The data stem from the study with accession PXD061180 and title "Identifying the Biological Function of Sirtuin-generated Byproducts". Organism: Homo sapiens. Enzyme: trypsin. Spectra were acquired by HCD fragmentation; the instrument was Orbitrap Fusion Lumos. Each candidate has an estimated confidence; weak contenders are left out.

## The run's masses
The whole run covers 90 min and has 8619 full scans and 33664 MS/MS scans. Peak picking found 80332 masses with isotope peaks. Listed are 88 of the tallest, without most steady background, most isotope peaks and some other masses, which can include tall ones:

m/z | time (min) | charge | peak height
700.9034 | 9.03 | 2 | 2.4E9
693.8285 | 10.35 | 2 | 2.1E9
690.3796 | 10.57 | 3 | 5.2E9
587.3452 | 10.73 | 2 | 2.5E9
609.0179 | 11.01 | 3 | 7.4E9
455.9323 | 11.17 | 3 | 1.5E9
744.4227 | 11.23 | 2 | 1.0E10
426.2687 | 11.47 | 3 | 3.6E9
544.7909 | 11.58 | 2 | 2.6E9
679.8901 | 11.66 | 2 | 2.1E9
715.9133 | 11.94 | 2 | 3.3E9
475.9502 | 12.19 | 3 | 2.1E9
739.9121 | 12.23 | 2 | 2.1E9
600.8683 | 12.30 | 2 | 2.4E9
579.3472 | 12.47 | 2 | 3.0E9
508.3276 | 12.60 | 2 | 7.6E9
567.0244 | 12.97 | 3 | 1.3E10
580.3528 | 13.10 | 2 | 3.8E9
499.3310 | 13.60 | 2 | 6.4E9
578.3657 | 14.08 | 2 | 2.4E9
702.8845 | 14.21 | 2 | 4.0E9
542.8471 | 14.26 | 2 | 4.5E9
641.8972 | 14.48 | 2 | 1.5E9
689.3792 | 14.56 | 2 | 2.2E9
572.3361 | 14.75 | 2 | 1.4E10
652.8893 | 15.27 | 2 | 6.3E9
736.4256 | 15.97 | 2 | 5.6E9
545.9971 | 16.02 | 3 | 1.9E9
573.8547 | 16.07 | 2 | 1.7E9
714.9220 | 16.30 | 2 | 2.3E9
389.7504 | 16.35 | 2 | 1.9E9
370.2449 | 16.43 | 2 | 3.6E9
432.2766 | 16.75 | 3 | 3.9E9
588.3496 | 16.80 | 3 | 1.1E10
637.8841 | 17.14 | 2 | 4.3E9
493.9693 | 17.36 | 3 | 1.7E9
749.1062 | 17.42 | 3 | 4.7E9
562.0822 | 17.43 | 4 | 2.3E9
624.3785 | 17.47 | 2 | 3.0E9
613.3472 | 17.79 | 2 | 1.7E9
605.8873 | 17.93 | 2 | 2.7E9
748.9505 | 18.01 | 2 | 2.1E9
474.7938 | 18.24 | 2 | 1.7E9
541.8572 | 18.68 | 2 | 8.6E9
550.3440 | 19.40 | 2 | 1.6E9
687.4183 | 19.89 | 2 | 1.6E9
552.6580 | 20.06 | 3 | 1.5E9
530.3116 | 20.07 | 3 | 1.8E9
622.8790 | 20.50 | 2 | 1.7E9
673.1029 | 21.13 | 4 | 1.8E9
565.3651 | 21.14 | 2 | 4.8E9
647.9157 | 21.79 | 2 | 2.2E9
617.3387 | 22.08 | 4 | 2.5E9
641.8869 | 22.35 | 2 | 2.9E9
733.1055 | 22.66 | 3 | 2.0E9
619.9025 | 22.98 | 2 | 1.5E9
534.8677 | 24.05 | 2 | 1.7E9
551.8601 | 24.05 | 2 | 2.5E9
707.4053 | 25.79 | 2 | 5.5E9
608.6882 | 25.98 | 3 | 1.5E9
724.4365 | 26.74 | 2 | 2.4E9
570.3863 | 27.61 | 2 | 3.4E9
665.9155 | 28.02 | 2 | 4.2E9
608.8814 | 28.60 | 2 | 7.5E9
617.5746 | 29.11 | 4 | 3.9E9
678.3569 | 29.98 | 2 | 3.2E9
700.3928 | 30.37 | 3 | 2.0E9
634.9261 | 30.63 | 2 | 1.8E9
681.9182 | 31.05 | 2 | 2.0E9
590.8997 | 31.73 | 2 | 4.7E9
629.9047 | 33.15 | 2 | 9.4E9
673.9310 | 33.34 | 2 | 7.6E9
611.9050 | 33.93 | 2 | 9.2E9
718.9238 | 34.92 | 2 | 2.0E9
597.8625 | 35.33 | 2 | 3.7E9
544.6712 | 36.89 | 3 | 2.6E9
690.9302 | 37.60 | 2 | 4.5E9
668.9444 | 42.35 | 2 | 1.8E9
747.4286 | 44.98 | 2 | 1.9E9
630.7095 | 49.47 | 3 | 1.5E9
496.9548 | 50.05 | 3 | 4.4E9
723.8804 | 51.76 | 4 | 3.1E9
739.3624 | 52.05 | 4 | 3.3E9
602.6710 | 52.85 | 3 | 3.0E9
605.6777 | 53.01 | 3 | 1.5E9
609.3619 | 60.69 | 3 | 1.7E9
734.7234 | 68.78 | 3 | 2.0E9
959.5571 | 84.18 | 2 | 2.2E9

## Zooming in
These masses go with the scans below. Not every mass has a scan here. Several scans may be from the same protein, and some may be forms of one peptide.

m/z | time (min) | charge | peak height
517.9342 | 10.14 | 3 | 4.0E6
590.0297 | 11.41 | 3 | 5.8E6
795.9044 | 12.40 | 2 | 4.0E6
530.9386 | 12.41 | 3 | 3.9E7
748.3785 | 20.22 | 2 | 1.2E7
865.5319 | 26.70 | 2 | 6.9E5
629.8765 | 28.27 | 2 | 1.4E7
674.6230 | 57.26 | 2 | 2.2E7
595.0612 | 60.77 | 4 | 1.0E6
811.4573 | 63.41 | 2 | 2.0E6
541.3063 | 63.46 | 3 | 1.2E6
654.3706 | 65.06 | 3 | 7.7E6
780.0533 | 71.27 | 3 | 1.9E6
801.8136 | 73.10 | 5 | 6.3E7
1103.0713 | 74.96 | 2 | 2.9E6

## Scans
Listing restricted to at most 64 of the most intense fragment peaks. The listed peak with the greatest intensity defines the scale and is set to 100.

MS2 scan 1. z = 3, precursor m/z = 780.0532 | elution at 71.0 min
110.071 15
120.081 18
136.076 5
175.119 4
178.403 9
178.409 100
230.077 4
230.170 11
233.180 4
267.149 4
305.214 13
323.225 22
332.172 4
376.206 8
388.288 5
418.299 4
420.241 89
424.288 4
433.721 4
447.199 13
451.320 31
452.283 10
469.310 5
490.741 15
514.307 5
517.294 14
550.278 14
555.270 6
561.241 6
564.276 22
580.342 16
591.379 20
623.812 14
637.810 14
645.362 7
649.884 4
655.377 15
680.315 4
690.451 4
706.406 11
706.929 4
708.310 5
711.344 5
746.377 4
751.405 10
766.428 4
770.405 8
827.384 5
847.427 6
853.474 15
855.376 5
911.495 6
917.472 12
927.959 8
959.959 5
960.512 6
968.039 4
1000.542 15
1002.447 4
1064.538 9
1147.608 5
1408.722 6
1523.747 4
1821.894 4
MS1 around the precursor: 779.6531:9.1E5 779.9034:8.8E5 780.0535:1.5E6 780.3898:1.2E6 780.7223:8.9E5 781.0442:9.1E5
Fragment annotation: 110.071 is imm(H) | 120.081 is imm(F) | 230.077 is N(+0.98)N internal | 305.214 is intact tag | 332.172 is PPH internal | 376.206 is b4(2+) | 420.241 is b1 | 433.721 is b5(2+) | 447.199 is PPHN(+0.98) internal | 451.320 is y1 | 490.741 is b6(2+) | 517.294 is b2 | 555.270 is b7-H2O(2+) | 561.241 is PPHN(+0.98)N internal | 564.276 is b7(2+) | 580.342 is y2-H2O | 591.379 is y3-CH4SO | 637.810 is b8(2+) | 655.377 is y3 | 706.406 is y4-CH4SO | 708.310 is PPHN(+0.98)NF internal | 711.344 is b9(2+) | 751.405 is b4 | 770.405 is y4 | 853.474 is y5-CH4SO | 917.472 is y5 | 927.959 is y13-CH4SO(2+) | 959.959 is y13(2+) | 1000.542 is y6-CH4SO | 1064.538 is y6 | 1147.608 is y7-CH4SO | 1408.722 is y9-CH4SO | 1523.747 is y10-CH4SO
First choice: (+304.21)-DPPHN(+0.98)NFFFFDGM(+15.99)K(+304.21), very likely; else (+304.21)-DPPHNN(+0.98)FFFFDGM(+15.99)K(+304.21), long shot
Localization is not certain.

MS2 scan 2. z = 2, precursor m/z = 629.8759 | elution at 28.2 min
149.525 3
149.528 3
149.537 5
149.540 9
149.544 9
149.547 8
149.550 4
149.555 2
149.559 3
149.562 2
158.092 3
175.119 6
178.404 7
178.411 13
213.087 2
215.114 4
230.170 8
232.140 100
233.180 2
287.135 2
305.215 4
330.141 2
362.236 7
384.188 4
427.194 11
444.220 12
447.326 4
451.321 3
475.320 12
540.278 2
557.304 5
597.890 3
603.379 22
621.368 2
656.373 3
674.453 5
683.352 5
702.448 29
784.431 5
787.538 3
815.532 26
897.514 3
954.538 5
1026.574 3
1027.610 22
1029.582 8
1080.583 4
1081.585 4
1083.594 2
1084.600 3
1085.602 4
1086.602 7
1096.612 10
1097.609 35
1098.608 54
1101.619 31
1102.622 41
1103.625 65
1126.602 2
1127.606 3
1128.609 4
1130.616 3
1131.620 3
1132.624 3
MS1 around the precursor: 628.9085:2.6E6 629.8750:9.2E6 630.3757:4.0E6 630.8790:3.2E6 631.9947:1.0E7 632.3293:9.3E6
Fragment annotation: 158.092 is y1-NH3 | 175.119 is y1 | 213.087 is PD internal | 215.114 is y2-NH3 | 232.140 is y2 | 305.215 is intact tag | 330.141 is y3-NH3 | 362.236 is b1 | 427.194 is y4-NH3 | 444.220 is y4 | 447.326 is a2 | 475.320 is b2 | 540.278 is y5-NH3 | 557.304 is y5 | 603.379 is b3 | 621.368 is precursor-NH3(2+) | 656.373 is y6 | 674.453 is a4 | 702.448 is b4 | 784.431 is y7 | 787.538 is a5 | 815.532 is b5 | 897.514 is y8 | 1027.610 is b7
First choice: (+304.21)-GIQVLPDGR, near certain

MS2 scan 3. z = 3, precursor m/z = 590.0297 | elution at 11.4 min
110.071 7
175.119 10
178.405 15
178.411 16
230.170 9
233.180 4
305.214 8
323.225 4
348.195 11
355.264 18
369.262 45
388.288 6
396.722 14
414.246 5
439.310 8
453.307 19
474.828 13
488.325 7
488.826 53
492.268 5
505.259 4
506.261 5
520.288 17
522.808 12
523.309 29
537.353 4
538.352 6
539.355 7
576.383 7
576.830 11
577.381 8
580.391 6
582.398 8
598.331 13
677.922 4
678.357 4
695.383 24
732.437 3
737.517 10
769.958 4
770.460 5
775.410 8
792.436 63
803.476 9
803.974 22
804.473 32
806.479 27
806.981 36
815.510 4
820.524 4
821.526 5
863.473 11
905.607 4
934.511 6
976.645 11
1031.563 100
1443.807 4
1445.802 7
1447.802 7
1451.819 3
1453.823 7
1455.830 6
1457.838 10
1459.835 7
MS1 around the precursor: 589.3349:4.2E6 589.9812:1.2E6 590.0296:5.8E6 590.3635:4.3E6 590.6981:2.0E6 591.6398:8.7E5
Fragment annotation: 175.119 is y1 | 305.214 is intact tag | 348.195 is y7(2+) | 369.262 is b1(2+) | 396.722 is y8(2+) | 414.246 is y4 | 453.307 is b3(2+) | 488.826 is b4(2+) | 537.353 is b5(2+) | 598.331 is y6 | 677.922 is b8(2+) | 678.357 is y7-NH3 | 695.383 is y7 | 737.517 is b1 | 775.410 is y8-NH3 | 792.436 is y8 | 863.473 is y9 | 905.607 is b3 | 934.511 is y10 | 976.645 is b4 | 1031.563 is y11
First choice: (+304.21)-K(+304.21)PAAPPPSPAAR, near certain

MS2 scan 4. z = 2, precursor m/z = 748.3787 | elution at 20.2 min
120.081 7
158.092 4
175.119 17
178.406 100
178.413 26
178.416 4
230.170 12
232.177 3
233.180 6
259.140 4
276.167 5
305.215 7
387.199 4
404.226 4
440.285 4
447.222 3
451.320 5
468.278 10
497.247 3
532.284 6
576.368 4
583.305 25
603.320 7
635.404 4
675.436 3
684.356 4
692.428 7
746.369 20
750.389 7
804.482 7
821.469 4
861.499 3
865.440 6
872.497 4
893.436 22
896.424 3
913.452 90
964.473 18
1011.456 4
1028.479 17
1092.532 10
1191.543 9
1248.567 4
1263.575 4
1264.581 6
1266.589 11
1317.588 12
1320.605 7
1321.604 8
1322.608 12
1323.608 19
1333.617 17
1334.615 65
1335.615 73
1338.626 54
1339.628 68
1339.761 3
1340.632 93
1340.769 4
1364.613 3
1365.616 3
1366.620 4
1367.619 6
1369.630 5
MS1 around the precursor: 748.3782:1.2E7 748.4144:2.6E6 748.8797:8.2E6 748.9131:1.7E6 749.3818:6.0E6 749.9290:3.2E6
Fragment annotation: 120.081 is imm(F) | 158.092 is y1-NH3 | 175.119 is y1 | 259.140 is y2-NH3 | 276.167 is y2 | 305.215 is intact tag | 387.199 is y3-NH3 | 404.226 is y3 | 440.285 is a1 | 468.278 is b1 | 532.284 is y4 | 583.305 is b2 | 603.320 is y5 | 746.369 is b3 | 750.389 is y6 | 865.440 is a4 | 893.436 is b4 | 896.424 is y7-NH3 | 913.452 is y7 | 964.473 is b5 | 1011.456 is y8-NH3 | 1028.479 is y8 | 1092.532 is b6
First choice: (+304.21)-YDYFAQQTR, near certain

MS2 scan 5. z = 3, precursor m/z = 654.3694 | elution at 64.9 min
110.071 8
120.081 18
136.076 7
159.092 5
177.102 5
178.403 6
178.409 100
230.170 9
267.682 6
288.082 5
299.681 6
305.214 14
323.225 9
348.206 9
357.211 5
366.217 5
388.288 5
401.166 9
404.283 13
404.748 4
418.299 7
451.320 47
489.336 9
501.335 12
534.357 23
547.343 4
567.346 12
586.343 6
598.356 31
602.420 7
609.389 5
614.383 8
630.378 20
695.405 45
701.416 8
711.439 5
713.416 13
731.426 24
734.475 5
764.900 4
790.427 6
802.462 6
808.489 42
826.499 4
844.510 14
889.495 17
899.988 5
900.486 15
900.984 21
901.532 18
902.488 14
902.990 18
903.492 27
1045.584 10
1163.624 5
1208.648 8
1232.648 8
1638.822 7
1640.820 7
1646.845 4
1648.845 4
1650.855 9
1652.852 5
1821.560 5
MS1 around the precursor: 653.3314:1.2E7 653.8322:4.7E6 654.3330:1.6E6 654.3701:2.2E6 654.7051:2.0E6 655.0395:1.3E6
Fragment annotation: 120.081 is imm(F) | 267.682 is y2-CH4SO(2+) | 299.681 is y2(2+) | 305.214 is intact tag | 451.320 is y1 | 501.335 is b2 | 534.357 is y2-CH4SO | 598.356 is y2 | 630.378 is b3 | 711.439 is y3 | 713.416 is b4-H2O | 731.426 is b4 | 734.475 is y4-CH4SO | 826.499 is b5-H2O | 844.510 is b5 | 901.532 is b6 | 1163.624 is b8 | 1232.648 is b9-H2O
First choice: (+304.21)-PVETIGFDSIM(+15.99)K(+304.21), near certain

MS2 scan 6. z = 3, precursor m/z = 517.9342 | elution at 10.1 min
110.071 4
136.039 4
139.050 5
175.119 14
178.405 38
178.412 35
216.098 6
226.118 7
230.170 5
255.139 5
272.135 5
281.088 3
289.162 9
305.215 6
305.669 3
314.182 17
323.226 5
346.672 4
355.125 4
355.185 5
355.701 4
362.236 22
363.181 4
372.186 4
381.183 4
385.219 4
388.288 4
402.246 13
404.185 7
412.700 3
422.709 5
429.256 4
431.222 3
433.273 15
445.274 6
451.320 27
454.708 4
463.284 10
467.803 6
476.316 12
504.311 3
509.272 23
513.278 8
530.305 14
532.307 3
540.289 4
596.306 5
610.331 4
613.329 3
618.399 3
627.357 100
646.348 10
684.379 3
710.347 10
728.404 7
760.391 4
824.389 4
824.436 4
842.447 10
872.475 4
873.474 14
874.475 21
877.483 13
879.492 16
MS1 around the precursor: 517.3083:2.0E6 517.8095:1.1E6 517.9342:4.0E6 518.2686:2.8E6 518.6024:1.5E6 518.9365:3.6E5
Fragment annotation: 175.119 is y1 | 216.098 is NT internal | 226.118 is PQ internal | 272.135 is y2-NH3 | 289.162 is y2 | 305.215 is intact tag | 305.669 is y5-NH3(2+) | 314.182 is y5(2+) | 355.701 is y6-H2O(2+) | 362.236 is b1 | 385.219 is y3-NH3 | 402.246 is y3 | 445.274 is b2-CH4SO | 509.272 is b2 | 513.278 is y4-NH3 | 530.305 is y4 | 532.307 is b3-CH4SO | 596.306 is b3 | 610.331 is y5-NH3 | 627.357 is y5 | 646.348 is b4-CH4SO | 710.347 is b4 | 728.404 is y6 | 760.391 is b5-CH4SO | 824.389 is b5 | 824.436 is y7-H2O | 842.447 is y7
First choice: (+304.21)-GM(+15.99)SNNTPQLNR, near certain

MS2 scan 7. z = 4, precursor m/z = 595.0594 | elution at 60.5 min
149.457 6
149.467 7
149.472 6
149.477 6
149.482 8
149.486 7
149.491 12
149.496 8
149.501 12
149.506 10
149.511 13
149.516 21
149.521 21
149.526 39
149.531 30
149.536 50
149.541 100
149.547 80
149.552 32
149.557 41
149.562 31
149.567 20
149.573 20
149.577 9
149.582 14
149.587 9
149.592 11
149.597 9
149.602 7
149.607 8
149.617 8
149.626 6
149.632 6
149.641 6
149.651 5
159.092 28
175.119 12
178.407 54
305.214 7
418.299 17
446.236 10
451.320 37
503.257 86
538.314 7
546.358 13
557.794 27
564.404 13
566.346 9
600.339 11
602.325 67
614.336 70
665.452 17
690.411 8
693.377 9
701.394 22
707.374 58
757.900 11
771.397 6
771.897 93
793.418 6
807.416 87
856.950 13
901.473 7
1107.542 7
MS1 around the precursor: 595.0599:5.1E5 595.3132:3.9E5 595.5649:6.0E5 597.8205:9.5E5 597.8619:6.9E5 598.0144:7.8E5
Fragment annotation: none made
First choice: no confident match

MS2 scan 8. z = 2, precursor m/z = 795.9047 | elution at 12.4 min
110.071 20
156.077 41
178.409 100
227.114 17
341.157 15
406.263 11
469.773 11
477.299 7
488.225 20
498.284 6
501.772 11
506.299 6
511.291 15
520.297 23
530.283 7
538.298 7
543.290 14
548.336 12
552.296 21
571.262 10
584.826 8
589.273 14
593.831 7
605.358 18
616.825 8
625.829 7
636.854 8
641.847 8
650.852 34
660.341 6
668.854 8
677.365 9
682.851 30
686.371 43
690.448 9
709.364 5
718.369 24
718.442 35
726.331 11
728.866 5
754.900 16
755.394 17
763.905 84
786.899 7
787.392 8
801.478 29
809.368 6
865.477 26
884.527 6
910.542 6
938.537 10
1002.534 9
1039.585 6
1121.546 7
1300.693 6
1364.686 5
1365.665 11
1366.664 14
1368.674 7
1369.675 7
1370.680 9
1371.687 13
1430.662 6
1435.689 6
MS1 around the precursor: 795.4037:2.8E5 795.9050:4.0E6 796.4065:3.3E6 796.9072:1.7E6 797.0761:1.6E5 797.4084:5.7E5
Fragment annotation: 110.071 is imm(H) | 156.077 is y1 | 227.114 is y2 | 341.157 is y3 | 406.263 is b1 | 477.299 is b2 | 488.225 is y4 | 501.772 is b7(2+) | 543.290 is b8-H2O(2+) | 548.336 is b3 | 552.296 is b8(2+) | 571.262 is y5-H2O | 589.273 is y5 | 605.358 is b4 | 616.825 is b9-H2O(2+) | 625.829 is b9(2+) | 682.851 is b10(2+) | 690.448 is a5 | 709.364 is b11-H2O(2+) | 718.369 is b11(2+) | 718.442 is b5 | 726.331 is y6 | 763.905 is precursor-CH4SO(2+) | 786.899 is precursor-H2O(2+) | 787.392 is precursor-NH3(2+) | 801.478 is b6-CH4SO | 809.368 is y7-CH4SO | 865.477 is b6 | 938.537 is b7-CH4SO | 1002.534 is b7 | 1039.585 is b8-CH4SO | 1121.546 is y11-CH4SO | 1300.693 is b10-CH4SO | 1364.686 is b10
First choice: (+304.21)-TAAGLM(+15.99)HTFNAH, near certain

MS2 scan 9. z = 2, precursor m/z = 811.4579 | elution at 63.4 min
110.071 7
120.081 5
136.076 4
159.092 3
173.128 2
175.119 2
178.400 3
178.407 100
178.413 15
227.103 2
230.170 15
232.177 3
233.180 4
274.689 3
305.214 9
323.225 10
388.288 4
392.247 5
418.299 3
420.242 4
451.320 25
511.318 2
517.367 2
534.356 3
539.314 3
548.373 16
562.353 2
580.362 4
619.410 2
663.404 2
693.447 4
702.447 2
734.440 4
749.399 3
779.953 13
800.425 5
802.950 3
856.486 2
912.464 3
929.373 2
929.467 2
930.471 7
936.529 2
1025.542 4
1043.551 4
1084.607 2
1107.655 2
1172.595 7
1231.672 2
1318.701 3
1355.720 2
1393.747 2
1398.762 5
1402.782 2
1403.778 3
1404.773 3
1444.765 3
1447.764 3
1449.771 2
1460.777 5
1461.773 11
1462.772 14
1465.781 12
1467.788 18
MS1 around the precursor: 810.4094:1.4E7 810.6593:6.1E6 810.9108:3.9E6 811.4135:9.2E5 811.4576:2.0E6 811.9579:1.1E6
Fragment annotation: 120.081 is imm(F) | 305.214 is intact tag | 392.247 is b1 | 451.320 is y1 | 511.318 is a2 | 539.314 is b2 | 562.353 is y2-H2O | 580.362 is y2 | 693.447 is y3 | 800.425 is b4 | 802.950 is precursor-NH3(2+) | 929.467 is b5 | 936.529 is y5
First choice: (+304.21)-SFFNELEK(+304.21), near certain

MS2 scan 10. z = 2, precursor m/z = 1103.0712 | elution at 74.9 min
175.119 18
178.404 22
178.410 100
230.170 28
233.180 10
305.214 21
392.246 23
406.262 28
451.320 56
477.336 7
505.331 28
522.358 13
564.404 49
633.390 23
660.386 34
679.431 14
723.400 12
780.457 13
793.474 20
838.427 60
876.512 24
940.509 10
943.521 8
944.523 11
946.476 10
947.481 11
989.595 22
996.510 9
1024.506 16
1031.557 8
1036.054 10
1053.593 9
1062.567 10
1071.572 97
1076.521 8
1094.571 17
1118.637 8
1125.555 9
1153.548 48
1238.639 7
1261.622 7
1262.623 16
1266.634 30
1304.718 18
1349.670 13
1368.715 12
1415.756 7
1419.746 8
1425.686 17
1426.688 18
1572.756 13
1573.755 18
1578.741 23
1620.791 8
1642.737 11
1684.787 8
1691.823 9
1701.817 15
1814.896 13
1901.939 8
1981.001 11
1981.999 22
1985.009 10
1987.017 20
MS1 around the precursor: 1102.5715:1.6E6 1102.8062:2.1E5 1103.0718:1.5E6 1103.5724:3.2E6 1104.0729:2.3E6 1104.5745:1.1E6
Fragment annotation: 175.119 is y1 | 305.214 is intact tag | 392.246 is b1 | 477.336 is a2 | 505.331 is b2 | 633.390 is b3 | 660.386 is y5 | 780.457 is b4 | 943.521 is b5 | 944.523 is b5 M+1 | 946.476 is y8 | 947.481 is y8 M+1 | 1261.622 is y11 | 1262.623 is y11 M+1
First choice: (+304.21)-SLQFYSVENGDC(+57.02)LLVR at M+1, very likely

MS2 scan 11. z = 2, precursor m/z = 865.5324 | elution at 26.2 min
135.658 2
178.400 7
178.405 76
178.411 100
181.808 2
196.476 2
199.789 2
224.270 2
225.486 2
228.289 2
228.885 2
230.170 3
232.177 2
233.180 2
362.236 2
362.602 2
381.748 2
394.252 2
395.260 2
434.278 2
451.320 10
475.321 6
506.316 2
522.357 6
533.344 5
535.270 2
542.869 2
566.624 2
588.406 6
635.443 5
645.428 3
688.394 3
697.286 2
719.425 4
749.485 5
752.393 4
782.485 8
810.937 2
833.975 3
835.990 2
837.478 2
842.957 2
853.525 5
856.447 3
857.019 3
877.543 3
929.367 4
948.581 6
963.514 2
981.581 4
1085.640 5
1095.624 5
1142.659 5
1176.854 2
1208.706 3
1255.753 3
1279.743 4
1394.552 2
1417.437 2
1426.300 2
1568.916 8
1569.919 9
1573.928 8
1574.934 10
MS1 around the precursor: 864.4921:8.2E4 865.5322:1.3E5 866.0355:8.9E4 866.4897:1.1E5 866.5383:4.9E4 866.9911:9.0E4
Fragment annotation: 362.236 is b1 | 451.320 is y1 | 475.321 is b2 | 522.357 is y2 | 588.406 is b3 | 635.443 is y3 | 645.428 is b4 | 749.485 is y4 | 782.485 is b5 | 853.525 is b6 | 857.019 is precursor-NH3(2+) | 877.543 is y5 | 948.581 is y6 | 981.581 is b7 | 1085.640 is y7 | 1095.624 is b8 | 1142.659 is y8 | 1208.706 is b9 | 1255.753 is y9 | 1279.743 is b10
First choice: (+304.21)-GILGHAQNLAK(+304.21), near certain

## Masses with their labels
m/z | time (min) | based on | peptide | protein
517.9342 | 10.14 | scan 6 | (+304.21)-GM(+15.99)SNNTPQLNR | CNOT2
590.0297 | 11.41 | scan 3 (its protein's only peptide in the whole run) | (+304.21)-K(+304.21)PAAPPPSPAAR | CEP170B (rests on one peptide)
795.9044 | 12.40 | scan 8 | (+304.21)-TAAGLM(+15.99)HTFNAH | SEPHS1 (or a close relative)
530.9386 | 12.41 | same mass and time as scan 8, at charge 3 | (+304.21)-TAAGLM(+15.99)HTFNAH | SEPHS1 (or a close relative)
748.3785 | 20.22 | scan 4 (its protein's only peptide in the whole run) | (+304.21)-YDYFAQQTR | MIER2 (or a close relative) (rests on one peptide)
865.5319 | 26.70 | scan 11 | (+304.21)-GILGHAQNLAK(+304.21) | SEPHS1
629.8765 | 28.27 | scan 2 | (+304.21)-GIQVLPDGR | CNOT2
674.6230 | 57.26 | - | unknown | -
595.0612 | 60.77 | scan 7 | unknown | -
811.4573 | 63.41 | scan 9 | (+304.21)-SFFNELEK(+304.21) | TBCE
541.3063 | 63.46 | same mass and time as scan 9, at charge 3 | (+304.21)-SFFNELEK(+304.21) | TBCE
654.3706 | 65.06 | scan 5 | (+304.21)-PVETIGFDSIM(+15.99)K(+304.21) | TBCE
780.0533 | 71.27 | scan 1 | (+304.21)-DPPHN(+0.98)NFFFFDGM(+15.99)K(+304.21) (site uncertain) | SAE1
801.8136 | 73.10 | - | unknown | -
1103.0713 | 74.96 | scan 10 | (+304.21)-SLQFYSVENGDC(+57.02)LLVR at M+1 | TBCE

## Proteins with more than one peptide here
- Scans 2 and 6: 2 peptides of CCR4-NOT transcription complex subunit 2 (CNOT2, Q9NZN8). These scans cover residues 88-98 and 334-342 of its 540 residues.
- Scans 5, 9 and 10: 3 peptides of Tubulin-specific chaperone E (TBCE, Q15813). These scans cover residues 110-121, 323-330 and 511-526 of its 527 residues.
- Scans 8 and 11: 2 peptides of Selenide, water dikinase 1 (SEPHS1, P49903). These scans cover residues 250-261 and 270-280 of its 392 residues. 1 of the peptides could also come from a close relative.